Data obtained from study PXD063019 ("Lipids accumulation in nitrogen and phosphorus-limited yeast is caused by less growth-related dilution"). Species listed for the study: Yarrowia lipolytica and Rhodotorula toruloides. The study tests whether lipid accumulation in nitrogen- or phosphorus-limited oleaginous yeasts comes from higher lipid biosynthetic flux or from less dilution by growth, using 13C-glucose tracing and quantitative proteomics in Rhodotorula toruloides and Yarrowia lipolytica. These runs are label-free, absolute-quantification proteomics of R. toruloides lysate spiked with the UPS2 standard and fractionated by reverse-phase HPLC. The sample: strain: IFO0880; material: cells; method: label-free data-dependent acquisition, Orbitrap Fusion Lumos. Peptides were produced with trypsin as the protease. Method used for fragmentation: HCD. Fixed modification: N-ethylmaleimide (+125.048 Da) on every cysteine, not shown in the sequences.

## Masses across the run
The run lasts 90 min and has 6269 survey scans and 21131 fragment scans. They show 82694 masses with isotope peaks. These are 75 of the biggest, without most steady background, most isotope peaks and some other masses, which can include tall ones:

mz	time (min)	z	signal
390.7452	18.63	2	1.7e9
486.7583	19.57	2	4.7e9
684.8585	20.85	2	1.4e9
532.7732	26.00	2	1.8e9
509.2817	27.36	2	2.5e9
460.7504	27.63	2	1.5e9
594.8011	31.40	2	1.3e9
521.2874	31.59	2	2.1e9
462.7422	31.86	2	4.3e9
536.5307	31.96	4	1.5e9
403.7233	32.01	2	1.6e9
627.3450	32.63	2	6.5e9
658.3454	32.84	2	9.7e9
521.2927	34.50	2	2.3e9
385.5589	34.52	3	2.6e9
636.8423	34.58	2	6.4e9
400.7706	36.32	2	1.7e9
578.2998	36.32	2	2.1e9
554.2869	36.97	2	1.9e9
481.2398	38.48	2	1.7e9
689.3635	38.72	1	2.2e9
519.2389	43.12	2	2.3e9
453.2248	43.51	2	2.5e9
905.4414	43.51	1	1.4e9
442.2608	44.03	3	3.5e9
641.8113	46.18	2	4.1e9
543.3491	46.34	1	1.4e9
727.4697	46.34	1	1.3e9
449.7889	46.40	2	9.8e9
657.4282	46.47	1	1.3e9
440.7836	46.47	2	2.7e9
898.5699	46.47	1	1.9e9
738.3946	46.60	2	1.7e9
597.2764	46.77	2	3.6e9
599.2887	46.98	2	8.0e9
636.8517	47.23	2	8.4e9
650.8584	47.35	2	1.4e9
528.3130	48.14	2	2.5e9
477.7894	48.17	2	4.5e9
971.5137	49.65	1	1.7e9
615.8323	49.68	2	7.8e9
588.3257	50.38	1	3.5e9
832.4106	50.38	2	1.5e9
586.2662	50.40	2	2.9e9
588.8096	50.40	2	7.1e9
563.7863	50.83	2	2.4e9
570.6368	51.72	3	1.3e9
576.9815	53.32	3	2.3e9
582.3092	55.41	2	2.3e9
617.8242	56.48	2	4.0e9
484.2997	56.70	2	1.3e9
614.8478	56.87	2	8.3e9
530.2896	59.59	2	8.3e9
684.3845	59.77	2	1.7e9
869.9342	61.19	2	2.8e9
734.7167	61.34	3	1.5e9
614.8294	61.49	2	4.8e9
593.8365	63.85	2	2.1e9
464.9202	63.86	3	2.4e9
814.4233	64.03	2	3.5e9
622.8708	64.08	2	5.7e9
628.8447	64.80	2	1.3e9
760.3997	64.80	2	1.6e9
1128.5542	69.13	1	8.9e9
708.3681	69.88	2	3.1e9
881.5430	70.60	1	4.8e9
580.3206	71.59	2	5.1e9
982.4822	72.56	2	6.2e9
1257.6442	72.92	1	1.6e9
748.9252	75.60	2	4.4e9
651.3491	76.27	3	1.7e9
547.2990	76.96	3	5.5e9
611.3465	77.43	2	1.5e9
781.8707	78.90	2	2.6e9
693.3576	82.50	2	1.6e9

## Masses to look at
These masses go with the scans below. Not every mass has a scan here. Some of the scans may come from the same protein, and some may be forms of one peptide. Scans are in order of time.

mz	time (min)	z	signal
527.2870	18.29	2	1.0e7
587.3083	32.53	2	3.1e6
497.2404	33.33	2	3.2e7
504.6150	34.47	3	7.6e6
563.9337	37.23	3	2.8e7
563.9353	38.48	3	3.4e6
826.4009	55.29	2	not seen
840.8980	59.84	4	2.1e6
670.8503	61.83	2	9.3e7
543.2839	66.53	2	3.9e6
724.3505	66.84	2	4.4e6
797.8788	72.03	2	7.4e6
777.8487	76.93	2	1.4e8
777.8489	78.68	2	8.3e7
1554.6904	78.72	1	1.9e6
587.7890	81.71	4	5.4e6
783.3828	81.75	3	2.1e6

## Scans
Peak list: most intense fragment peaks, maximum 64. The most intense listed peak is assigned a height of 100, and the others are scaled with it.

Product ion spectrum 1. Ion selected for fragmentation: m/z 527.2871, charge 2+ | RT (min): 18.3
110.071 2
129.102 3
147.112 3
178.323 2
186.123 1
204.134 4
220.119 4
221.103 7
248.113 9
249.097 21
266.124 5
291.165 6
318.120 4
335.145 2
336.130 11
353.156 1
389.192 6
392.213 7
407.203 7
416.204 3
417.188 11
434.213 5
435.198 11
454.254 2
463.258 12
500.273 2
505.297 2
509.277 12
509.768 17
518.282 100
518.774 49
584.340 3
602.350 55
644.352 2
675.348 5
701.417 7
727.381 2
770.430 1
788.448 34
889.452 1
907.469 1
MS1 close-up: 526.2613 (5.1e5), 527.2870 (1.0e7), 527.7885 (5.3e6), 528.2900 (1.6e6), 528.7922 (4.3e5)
Ions assigned: y1 (147.112); y2 (204.134); y3 (291.165); y4 (392.213); y5 (505.297); y6 (602.350); y7 (701.417); y8 (788.448); y9^2 (463.258); b2 (266.124); b3 (353.156); b9 (907.469); y1-H2O (129.102); y2-H2O (186.123); y6-H2O (584.340); y9-H2O^2 (454.254); b2-H2O (248.113); b2-NH3 (249.097); b3-H2O (335.145); b3-NH3 (336.130); b4-H2O (434.213); b4-NH3 (435.198); b6-H2O (644.352); b9-H2O (889.452); parent-H2O^2 (518.282); parent-NH3^2 (518.774); imm H (110.071)
Sequence: QHSVPLTSGK 0.99
Source protein: BY PROTMAP: gi|472588286|gb|EMS25758.1| nucleoporin Pom152 [Rhodosporidium toruloides NP11] gi|647396073|emb|CDR38095.1| RHTO0S03e03422g1_1 [Rhodosporidium toruloides] (FGENESH: predicted gene_8.175, A0A0K3CFG7)

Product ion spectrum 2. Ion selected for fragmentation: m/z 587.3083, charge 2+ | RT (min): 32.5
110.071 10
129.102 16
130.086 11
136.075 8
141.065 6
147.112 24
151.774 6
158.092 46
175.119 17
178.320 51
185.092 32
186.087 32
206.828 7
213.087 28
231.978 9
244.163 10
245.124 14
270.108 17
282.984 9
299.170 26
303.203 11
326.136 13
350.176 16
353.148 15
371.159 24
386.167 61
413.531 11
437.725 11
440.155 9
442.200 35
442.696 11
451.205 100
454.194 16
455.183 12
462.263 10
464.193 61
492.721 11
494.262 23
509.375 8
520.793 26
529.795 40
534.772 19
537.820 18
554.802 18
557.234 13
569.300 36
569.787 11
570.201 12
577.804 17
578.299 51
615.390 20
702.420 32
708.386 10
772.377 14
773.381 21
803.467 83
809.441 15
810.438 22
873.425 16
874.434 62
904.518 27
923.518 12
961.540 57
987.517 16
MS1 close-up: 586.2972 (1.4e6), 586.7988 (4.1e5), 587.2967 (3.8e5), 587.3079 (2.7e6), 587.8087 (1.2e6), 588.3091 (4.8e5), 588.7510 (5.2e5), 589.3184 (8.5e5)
Ions assigned: y1 (147.112); y3 (303.203); y6 (615.390); y7 (702.420); y8 (803.467); y9 (904.518); y10 (961.540); y11^2 (529.795); b2 (213.087); b3 (270.108); b4 (371.159); y1-H2O (129.102); y1-NH3 (130.086); y11-H2O^2 (520.793); b4-H2O (353.148); b5-H2O (454.194); a2 (185.092); parent-H2O^2 (578.299); internal QLG (299.170)
Sequence: DPGTTSAQLGVK 0.99
Source protein: peptidylprolyl isomerase (FGENESH: predicted gene_1.61, A0A0K3C6W1)

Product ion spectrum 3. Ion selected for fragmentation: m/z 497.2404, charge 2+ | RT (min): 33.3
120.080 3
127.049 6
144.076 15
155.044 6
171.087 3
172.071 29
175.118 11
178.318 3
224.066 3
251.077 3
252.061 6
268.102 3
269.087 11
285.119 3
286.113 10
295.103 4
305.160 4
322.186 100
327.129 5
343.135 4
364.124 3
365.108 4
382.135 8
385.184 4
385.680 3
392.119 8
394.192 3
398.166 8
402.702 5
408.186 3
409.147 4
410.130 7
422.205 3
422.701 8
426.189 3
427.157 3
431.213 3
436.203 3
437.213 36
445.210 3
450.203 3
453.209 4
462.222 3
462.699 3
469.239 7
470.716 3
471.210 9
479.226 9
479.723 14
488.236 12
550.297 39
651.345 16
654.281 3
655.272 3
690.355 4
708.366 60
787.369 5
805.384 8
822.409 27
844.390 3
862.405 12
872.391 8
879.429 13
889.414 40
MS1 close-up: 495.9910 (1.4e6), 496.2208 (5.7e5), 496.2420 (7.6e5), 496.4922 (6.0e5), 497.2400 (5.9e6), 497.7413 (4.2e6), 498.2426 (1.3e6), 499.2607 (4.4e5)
Ions assigned: y1 (175.118); y2 (322.186); y3 (437.213); y4 (550.297); y5 (651.345); y6 (708.366); y7 (822.409); y8 (879.429); b2 (172.071); b3 (286.113); b4 (343.135); y2-NH3 (305.160); y6-H2O (690.355); y7-NH3 (805.384); y7-H2O^2 (402.702); y8-NH3 (862.405); y8-H2O^2 (431.213); b2-NH3 (155.044); b3-H2O (268.102); b3-NH3 (269.087); b5-NH3 (427.157); b7-H2O (654.281); b7-NH3 (655.272); a2 (144.076); parent-H2O^2 (488.236); imm F (120.080)
Sequence: NGNGTIDFR 0.99
Source protein: Calcium-binding protein NCS-1 (Rt10032_c19g6230, A0A511KPB7)

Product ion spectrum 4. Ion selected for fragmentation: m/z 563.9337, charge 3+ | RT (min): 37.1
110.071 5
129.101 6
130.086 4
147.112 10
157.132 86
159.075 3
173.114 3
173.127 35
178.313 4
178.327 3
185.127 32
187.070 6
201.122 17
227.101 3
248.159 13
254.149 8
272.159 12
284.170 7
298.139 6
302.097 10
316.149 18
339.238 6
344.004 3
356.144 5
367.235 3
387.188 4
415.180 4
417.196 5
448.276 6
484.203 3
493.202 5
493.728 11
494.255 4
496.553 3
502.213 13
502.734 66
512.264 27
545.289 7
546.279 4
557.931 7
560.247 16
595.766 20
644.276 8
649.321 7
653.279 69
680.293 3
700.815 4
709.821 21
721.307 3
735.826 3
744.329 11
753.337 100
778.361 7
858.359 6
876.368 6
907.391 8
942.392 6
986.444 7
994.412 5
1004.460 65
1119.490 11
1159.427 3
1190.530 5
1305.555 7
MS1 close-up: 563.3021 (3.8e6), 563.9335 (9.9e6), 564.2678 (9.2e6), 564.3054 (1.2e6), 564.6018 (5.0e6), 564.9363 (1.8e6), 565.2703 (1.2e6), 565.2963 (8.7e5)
Ions assigned: y1 (147.112); y2 (284.170); y4 (512.264); y5 (649.321); y6 (778.361); y8 (1004.460); y8^2 (502.734); y9 (1119.490); y9^2 (560.247); y10 (1190.530); y10^2 (595.766); y11 (1305.555); y11^2 (653.279); y12^2 (709.821); y13^2 (753.337); b2 (185.127); b3 (272.159); y1-H2O (129.101); y1-NH3 (130.086); y4-H2O (494.255); y8-H2O (986.444); y8-H2O^2 (493.728); y11-H2O^2 (644.276); y12-H2O^2 (700.815); y13-H2O^2 (744.329); b3-H2O (254.149); b4-H2O (367.235); a2 (157.132); parent-H2O^3 (557.931); internal DA-CO (159.075); internal LS-CO (173.127); internal DA (187.070); internal LS (201.122); internal PE (227.101); internal SLD-H2O (298.139); internal DAD (302.097); internal SLD (316.149); internal PEE (356.144); internal SLDA (387.188); internal LDAD (415.180); internal PEEH (493.202); imm H (110.071)
Sequence: ALSLDADPEEHPMHK 0.99
Source protein: peptidylprolyl isomerase (FGENESH: predicted gene_1.61, A0A0K3C6W1)

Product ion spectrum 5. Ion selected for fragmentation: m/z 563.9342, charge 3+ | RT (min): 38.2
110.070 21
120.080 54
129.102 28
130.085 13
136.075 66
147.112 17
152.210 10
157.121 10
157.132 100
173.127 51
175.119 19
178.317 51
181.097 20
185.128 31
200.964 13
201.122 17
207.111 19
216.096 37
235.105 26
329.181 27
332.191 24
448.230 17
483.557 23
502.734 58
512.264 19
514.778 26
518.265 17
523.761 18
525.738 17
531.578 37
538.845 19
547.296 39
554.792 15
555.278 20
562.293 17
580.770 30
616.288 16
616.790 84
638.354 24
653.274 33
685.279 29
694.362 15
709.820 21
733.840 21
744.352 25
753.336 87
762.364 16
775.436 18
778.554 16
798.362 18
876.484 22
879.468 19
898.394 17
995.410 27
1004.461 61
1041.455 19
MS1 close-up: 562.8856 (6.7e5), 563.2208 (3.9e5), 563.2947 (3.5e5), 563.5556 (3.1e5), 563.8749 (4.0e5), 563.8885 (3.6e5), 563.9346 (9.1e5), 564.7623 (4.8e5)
The same precursor as scan 4. Shared peaks include scan 4's b2, y1, y4, y8, y8^2, y11^2, y12^2 and y13^2.
Ions assigned: y1 (147.112); y4 (512.264); y8 (1004.461); y8^2 (502.734); y11^2 (653.274); y12^2 (709.820); y13^2 (753.336); b2 (185.128); y1-H2O (129.102); y1-NH3 (130.085); a2 (157.132); imm H (110.070)
Sequence: ALSLDADPEEHPMHK 0.99
Source protein: peptidylprolyl isomerase (FGENESH: predicted gene_1.61, A0A0K3C6W1)

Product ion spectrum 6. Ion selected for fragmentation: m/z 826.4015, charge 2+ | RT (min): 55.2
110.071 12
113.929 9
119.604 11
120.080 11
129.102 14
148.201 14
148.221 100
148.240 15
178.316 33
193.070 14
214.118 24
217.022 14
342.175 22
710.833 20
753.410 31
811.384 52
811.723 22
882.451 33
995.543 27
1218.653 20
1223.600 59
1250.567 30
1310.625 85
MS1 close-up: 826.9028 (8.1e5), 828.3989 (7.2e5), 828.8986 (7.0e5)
Ions assigned: y6 (753.410); y7 (882.451); y8 (995.543); y9 (1223.600); y10 (1310.625); b2 (214.118); b3 (342.175); y1-H2O (129.102); y11-H2O^2 (710.833)
Sequence: VNQSCLETYQTLK 0.99
Source protein: Cofilin (Rt10032_c13g5039, A0A511KKW7)

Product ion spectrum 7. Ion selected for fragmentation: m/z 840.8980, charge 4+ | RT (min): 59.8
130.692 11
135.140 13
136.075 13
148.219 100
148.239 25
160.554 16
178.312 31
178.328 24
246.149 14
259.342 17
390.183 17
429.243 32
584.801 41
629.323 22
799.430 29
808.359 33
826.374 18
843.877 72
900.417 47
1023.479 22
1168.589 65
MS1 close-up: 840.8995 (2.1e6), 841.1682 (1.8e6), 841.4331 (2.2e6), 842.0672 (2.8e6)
Ions assigned: y5 (429.243); y7 (629.323); y9 (799.430); y13 (1168.589); y13^2 (584.801); b16^2 (808.359); b17^2 (843.877); b18^2 (900.417); b20-H2O^2 (1023.479); imm Y (136.075)
Sequence: SATPGHHSYTFTGVGDALYTEPNSAGLEAPAGGK 0.60; none of these 0.40
Source protein: BY PROTMAP: gi|472588286|gb|EMS25758.1| nucleoporin Pom152 [Rhodosporidium toruloides NP11] gi|647396073|emb|CDR38095.1| RHTO0S03e03422g1_1 [Rhodosporidium toruloides] (FGENESH: predicted gene_8.175, A0A0K3CFG7), if the peptide is right

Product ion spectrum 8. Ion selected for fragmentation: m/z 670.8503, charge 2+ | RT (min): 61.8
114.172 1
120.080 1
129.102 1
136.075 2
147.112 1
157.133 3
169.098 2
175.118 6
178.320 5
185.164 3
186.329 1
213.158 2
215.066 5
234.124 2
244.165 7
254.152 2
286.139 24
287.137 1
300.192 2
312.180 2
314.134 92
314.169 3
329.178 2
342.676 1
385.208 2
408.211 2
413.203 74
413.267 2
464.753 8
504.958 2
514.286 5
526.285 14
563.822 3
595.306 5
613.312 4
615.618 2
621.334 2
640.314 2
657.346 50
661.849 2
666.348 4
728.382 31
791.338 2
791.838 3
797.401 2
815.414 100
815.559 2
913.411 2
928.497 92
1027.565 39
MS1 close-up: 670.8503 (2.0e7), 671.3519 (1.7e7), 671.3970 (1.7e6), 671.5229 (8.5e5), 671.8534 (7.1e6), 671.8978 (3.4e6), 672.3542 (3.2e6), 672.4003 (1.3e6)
Ions assigned: y1 (175.118); y2 (312.180); y5 (657.346); y6 (728.382); y7 (815.414); y7^2 (408.211); y8 (928.497); y8^2 (464.753); y9 (1027.565); y9^2 (514.286); y10^2 (563.822); y11^2 (621.334); b2 (215.066); b3 (314.134); b4 (413.203); b5 (526.285); b6 (613.312); y5-NH3 (640.314); y7-H2O (797.401); b6-H2O (595.306); b7-H2O (666.348); a3 (286.139); a4 (385.208); parent-H2O^2 (661.849); internal AP (169.098); internal VI-CO (185.164); internal VI (213.158); internal VIS (300.192); internal DVV (314.169); imm F (120.080)
Sequence: (ac)-GDVVISAPTFHR 0.99
Source protein: FACT complex subunit (RHTO0S_18e02564g, A0A061BF29)

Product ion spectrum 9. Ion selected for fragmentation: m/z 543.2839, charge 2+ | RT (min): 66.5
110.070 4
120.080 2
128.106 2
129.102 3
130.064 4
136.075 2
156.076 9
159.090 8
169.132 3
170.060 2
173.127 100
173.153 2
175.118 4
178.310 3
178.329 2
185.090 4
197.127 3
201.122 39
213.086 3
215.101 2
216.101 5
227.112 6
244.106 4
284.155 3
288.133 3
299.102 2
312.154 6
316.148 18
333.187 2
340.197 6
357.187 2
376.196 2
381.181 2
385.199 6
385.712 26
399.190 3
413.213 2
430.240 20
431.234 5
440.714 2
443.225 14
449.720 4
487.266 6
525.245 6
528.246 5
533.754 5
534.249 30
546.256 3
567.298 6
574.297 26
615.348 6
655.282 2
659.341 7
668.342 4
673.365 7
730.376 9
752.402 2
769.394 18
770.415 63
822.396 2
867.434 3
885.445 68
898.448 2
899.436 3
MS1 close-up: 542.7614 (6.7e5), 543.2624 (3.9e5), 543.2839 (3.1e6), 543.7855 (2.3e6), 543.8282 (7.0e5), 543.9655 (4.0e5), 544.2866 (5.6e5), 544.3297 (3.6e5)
Ions assigned: y1 (156.076); y2 (227.112); y3 (340.197); y4 (487.266); y5 (574.297); y6 (673.365); y7 (770.415); y7^2 (385.712); y8 (885.445); y8^2 (443.225); b2 (201.122); b3 (316.148); y7-H2O (752.402); y8-H2O (867.434); a2 (173.127); internal PV-CO (169.132); internal DP-CO (185.090); internal PV (197.127); internal DP (213.086); internal VD (215.101); internal VDP (312.154); internal PVSFIA (615.348); imm H (110.070); imm F (120.080)
Sequence: TVDPVSFIAH 0.99
Source protein: BY PROTMAP: gi|472588286|gb|EMS25758.1| nucleoporin Pom152 [Rhodosporidium toruloides NP11] gi|647396073|emb|CDR38095.1| RHTO0S03e03422g1_1 [Rhodosporidium toruloides] (FGENESH: predicted gene_8.175, A0A0K3CFG7)

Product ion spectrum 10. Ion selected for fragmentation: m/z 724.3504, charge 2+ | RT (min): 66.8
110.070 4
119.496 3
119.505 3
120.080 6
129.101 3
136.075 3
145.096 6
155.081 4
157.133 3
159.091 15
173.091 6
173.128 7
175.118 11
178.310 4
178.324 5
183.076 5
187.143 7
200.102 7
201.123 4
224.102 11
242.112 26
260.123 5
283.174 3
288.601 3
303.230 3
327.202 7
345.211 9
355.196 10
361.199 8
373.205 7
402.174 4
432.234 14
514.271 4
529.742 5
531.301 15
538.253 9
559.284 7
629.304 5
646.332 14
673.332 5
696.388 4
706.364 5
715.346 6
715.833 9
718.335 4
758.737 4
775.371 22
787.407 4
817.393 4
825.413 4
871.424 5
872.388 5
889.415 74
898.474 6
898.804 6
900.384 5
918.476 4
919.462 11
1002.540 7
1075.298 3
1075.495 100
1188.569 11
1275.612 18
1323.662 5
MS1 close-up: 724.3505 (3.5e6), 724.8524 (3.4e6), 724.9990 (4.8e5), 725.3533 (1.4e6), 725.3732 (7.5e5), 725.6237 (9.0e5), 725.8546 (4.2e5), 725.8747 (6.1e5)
Ions assigned: y1 (175.118); y2 (361.199); y3 (432.234); y4 (531.301); y5 (646.332); y6 (775.371); y7 (889.415); y8 (1075.495); y8^2 (538.253); y9 (1188.569); y10 (1275.612); b2 (173.091); b3 (260.123); b4 (373.205); b5 (559.284); b6 (673.332); y4-NH3 (514.271); y5-NH3 (629.304); y7-NH3 (872.388); y8-NH3^2 (529.742); b2-H2O (155.081); b3-H2O (242.112); b4-H2O (355.196); b8-NH3 (900.384); a2 (145.096); a4 (345.211); parent-H2O^2 (715.346); parent-NH3^2 (715.833); internal SL-CO (173.128); internal SL (201.123); imm W (159.091)
Sequence: ATSLWNEDVAWR 0.99
Source protein: BY PROTMAP: gi|472584523|gb|EMS22109.1| Rho guanyl-nucleotide exchange factor [Rhodosporidium toruloides NP11] gi|647399370|emb|CDR43995.1| RHTO0S08e09098g1_1 [Rhodosporidium toruloides] (FGENESH: predicted gene_5.619, A0A0K3CE55)

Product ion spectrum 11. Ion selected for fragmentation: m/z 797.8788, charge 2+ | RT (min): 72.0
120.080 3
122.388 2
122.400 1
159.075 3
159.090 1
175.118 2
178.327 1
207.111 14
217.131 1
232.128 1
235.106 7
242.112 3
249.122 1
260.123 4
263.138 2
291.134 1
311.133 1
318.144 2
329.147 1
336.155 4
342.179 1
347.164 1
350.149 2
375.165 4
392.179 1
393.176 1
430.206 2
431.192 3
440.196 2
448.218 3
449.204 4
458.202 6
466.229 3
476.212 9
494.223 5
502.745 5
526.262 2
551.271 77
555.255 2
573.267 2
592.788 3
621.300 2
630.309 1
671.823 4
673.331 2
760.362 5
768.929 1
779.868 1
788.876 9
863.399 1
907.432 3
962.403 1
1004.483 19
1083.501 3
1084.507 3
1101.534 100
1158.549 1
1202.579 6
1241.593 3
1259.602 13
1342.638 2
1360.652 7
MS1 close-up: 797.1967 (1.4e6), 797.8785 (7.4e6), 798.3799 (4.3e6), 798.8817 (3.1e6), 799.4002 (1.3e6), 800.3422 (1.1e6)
Ions assigned: y1 (175.118); y4 (526.262); y5 (673.331); y6 (760.362); y7 (907.432); y8 (1004.483); y8^2 (502.745); y9 (1101.534); y9^2 (551.271); y10 (1202.579); y11 (1259.602); y11^2 (630.309); y12 (1360.652); b2 (235.106); b3 (336.155); b4 (393.176); b5 (494.223); y9-NH3 (1084.507); y10-H2O^2 (592.788); y11-H2O (1241.593); y11-H2O^2 (621.300); y12-H2O (1342.638); y12-H2O^2 (671.823); b3-H2O (318.144); b4-H2O (375.165); b5-H2O (476.212); b6-H2O (573.267); a2 (207.111); a5 (466.229); parent-H2O^2 (788.876); internal TG (159.075); internal TGT-H2O (242.112); internal FT (249.122); internal TGT (260.123); internal PPF (342.179); imm F (120.080)
Sequence: SFTGTPPFSFTYSR 0.99
Source protein: BY PROTMAP: gi|472588286|gb|EMS25758.1| nucleoporin Pom152 [Rhodosporidium toruloides NP11] gi|647396073|emb|CDR38095.1| RHTO0S03e03422g1_1 [Rhodosporidium toruloides] (FGENESH: predicted gene_8.175, A0A0K3CFG7)

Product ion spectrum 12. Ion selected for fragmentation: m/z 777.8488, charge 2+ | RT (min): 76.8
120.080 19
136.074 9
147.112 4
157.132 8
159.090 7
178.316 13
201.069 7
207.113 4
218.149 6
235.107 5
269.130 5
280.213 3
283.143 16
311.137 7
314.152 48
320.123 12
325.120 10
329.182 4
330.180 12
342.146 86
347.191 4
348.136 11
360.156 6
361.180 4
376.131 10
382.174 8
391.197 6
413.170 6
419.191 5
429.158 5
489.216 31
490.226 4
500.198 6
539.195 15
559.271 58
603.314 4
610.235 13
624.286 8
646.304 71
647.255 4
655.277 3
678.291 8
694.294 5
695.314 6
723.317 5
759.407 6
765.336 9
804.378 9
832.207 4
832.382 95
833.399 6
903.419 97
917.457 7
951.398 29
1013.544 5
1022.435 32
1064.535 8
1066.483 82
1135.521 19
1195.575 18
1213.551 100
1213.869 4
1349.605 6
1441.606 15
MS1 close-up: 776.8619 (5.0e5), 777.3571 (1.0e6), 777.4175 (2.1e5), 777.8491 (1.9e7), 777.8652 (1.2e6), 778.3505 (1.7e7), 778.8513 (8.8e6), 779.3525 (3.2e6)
Ions assigned: y1 (147.112); y2 (218.149); y3 (347.191); y5 (559.271); y6 (646.304); y7 (832.382); y8 (903.419); y9 (1066.483); y10 (1213.551); y11 (1441.606); b2 (342.146); b3 (489.216); b5 (723.317); y3-H2O (329.182); a2 (314.152); internal YA-CO (207.113); internal YA (235.107); internal FY-CO (283.143); internal FY (311.137); internal CF-CO (348.136); internal CF (376.131); internal FYA (382.174); internal SPDE (429.158); internal CFY (539.195); internal CFYA (610.235); imm F (120.080); imm Y (136.074); imm W (159.090)
Sequence: LCFYAWSPDEAK 0.99
Source protein: Cofilin (Rt10032_c13g5039, A0A511KKW7)

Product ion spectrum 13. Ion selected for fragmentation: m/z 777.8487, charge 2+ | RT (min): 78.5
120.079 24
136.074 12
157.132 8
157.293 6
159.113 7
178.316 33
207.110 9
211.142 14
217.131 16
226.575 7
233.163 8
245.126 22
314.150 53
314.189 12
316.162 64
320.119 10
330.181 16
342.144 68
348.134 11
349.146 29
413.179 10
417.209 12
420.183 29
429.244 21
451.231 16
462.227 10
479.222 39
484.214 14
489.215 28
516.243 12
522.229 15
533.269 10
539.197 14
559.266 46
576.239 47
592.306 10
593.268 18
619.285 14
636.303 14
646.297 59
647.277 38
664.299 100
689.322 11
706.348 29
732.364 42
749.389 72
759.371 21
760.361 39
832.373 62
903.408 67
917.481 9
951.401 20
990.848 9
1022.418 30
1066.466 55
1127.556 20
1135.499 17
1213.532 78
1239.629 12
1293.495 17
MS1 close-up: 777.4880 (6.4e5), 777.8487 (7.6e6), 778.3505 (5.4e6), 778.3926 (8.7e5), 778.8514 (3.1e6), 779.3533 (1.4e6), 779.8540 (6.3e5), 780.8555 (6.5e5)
The same precursor as scan 12, but 2 min later. The peaks in common include scan 12's b2, b3, y5, y6, y7, y8, y9 and y10.
Ions assigned: y5 (559.266); y6 (646.297); y7 (832.373); y8 (903.408); y9 (1066.466); y10 (1213.532); b2 (342.144); b3 (489.215); a2 (314.150); imm F (120.079); imm Y (136.074)
Sequence: LCFYAWSPDEAK 0.99
Source protein: Cofilin (Rt10032_c13g5039, A0A511KKW7)

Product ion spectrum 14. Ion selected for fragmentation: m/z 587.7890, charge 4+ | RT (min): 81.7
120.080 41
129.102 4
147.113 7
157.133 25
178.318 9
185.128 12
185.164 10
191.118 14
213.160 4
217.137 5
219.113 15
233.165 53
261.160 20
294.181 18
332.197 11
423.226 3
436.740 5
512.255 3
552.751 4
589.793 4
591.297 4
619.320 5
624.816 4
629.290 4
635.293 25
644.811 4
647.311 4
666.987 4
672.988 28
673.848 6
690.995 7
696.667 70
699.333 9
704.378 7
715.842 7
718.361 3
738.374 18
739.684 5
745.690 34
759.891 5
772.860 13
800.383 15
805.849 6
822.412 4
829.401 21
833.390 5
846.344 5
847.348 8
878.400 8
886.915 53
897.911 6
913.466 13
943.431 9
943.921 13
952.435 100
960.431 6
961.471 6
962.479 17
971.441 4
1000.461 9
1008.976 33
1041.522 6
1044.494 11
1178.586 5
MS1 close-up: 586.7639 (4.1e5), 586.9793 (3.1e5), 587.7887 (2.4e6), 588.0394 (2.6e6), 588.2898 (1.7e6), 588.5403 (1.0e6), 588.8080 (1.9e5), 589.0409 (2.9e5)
Ions assigned: y1 (147.113); y2 (294.181); y3 (423.226); y5 (699.333); y6 (800.383); y7 (913.466); y8 (1041.522); y9 (1178.586); y9^2 (589.793); y10^2 (647.311); y11^2 (715.842); y12^2 (772.860); y13^2 (829.401); y14^2 (886.915); y15^2 (952.435); y15^3 (635.293); y16^2 (1008.976); y16^3 (672.988); y17^2 (1044.494); y17^3 (696.667); y18^3 (745.690); b2 (261.160); b3 (332.197); y1-H2O (129.102); y8-H2O^2 (512.255); y14-NH3^2 (878.400); y15-H2O^2 (943.431); y15-NH3^2 (943.921); y16-NH3^2 (1000.461); a2 (233.165); internal AL-CO (157.133); internal AL (185.128); internal FA-CO (191.118); internal FA (219.113); imm F (120.080)
Sequence: IFALMDLNHDHQLTFEEFK 0.99
Source protein: Calcium-binding protein NCS-1 (Rt10032_c19g6230, A0A511KPB7)

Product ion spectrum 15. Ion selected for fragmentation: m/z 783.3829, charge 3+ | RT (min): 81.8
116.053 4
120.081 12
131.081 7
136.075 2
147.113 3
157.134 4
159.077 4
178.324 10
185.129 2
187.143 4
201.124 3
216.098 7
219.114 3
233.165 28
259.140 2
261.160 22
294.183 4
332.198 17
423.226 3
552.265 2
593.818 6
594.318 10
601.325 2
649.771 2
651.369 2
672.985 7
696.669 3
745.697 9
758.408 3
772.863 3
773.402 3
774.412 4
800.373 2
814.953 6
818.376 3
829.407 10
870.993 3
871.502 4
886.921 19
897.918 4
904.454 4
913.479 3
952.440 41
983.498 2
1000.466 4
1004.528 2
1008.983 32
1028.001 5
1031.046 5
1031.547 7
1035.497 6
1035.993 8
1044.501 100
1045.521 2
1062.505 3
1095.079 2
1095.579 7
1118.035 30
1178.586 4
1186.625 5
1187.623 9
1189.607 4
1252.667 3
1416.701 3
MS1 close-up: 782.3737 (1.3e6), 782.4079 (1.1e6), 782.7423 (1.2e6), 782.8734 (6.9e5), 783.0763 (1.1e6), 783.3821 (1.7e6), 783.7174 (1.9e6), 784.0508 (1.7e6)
The same neutral mass as scan 14, at another charge and at about the same time. The peaks in common include scan 14's y13^2, y14^2, y15^2, y16^2, y16^3, y17^2, y17^3 and y18^3.
Ions assigned: y1 (147.113); y2 (294.183); y3 (423.226); y4 (552.265); y7 (913.479); y9 (1178.586); y12^2 (772.863); y13^2 (829.407); y14^2 (886.921); y15^2 (952.440); y16^2 (1008.983); y16^3 (672.985); y17^2 (1044.501); y17^3 (696.669); y18^2 (1118.035); y18^3 (745.697); b2 (261.160); b3 (332.198); y16-NH3^2 (1000.466); y17-H2O^2 (1035.497); y17-NH3^2 (1035.993); a2 (233.165); internal AL-CO (157.134); internal AL (185.129); internal FA (219.114); imm F (120.081)
Sequence: IFALMDLNHDHQLTFEEFK 0.99
Source protein: Calcium-binding protein NCS-1 (Rt10032_c19g6230, A0A511KPB7)

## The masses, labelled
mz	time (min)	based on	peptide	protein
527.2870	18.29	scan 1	QHSVPLTSGK	BY PROTMAP: gi|472588286|gb|EMS25758.1| nucleoporin Pom152 [Rhodosporidium toruloides NP11] gi|647396073|emb|CDR38095.1| RHTO0S03e03422g1_1 [Rhodosporidium toruloides] (A0A0K3CFG7)
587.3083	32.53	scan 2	DPGTTSAQLGVK	peptidylprolyl isomerase (A0A0K3C6W1)
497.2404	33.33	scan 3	NGNGTIDFR	Calcium-binding protein NCS-1 (A0A511KPB7)
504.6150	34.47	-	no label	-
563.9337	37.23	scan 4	ALSLDADPEEHPMHK	peptidylprolyl isomerase (A0A0K3C6W1)
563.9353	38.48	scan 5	ALSLDADPEEHPMHK	peptidylprolyl isomerase (A0A0K3C6W1)
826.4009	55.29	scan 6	VNQSCLETYQTLK	Cofilin (A0A511KKW7)
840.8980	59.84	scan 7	SATPGHHSYTFTGVGDALYTEPNSAGLEAPAGGK (uncertain)	BY PROTMAP: gi|472588286|gb|EMS25758.1| nucleoporin Pom152 [Rhodosporidium toruloides NP11] gi|647396073|emb|CDR38095.1| RHTO0S03e03422g1_1 [Rhodosporidium toruloides] (A0A0K3CFG7), if the peptide is right
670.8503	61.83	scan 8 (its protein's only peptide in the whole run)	(ac)-GDVVISAPTFHR	FACT complex subunit (A0A061BF29) (rests on one peptide)
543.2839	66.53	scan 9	TVDPVSFIAH	BY PROTMAP: gi|472588286|gb|EMS25758.1| nucleoporin Pom152 [Rhodosporidium toruloides NP11] gi|647396073|emb|CDR38095.1| RHTO0S03e03422g1_1 [Rhodosporidium toruloides] (A0A0K3CFG7)
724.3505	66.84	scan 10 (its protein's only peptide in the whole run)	ATSLWNEDVAWR	BY PROTMAP: gi|472584523|gb|EMS22109.1| Rho guanyl-nucleotide exchange factor [Rhodosporidium toruloides NP11] gi|647399370|emb|CDR43995.1| RHTO0S08e09098g1_1 [Rhodosporidium toruloides] (A0A0K3CE55) (rests on one peptide)
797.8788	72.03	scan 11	SFTGTPPFSFTYSR	BY PROTMAP: gi|472588286|gb|EMS25758.1| nucleoporin Pom152 [Rhodosporidium toruloides NP11] gi|647396073|emb|CDR38095.1| RHTO0S03e03422g1_1 [Rhodosporidium toruloides] (A0A0K3CFG7)
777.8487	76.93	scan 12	LCFYAWSPDEAK	Cofilin (A0A511KKW7)
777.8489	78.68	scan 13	LCFYAWSPDEAK	Cofilin (A0A511KKW7)
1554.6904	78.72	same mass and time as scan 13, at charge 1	LCFYAWSPDEAK	Cofilin (A0A511KKW7)
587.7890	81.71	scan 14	IFALMDLNHDHQLTFEEFK	Calcium-binding protein NCS-1 (A0A511KPB7)
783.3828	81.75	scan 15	IFALMDLNHDHQLTFEEFK	Calcium-binding protein NCS-1 (A0A511KPB7)

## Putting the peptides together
- Scans 1, 9 and 11: 3 peptides of BY PROTMAP: gi|472588286|gb|EMS25758.1| nucleoporin Pom152 [Rhodosporidium toruloides NP11] gi|647396073|emb|CDR38095.1| RHTO0S03e03422g1_1 [Rhodosporidium toruloides] (FGENESH: predicted gene_8.175, A0A0K3CFG7). These scans cover residues 862-871, 1187-1196 and 1259-1272 of its 1331 residues. Scan 7 may belong here too.
- Scans 2, 4 and 5: 2 peptides of peptidylprolyl isomerase (FGENESH: predicted gene_1.61, A0A0K3C6W1). These scans cover residues 273-284 and 289-303 of its 374 residues.
- Scans 3, 14 and 15: 2 peptides of Calcium-binding protein NCS-1 (Rt10032_c19g6230, A0A511KPB7). These scans cover residues 94-102 and 171-189 of its 209 residues.
- Scans 6, 12 and 13: 2 peptides of Cofilin (Rt10032_c13g5039, A0A511KKW7). These scans cover residues 43-55 and 116-127 of its 174 residues.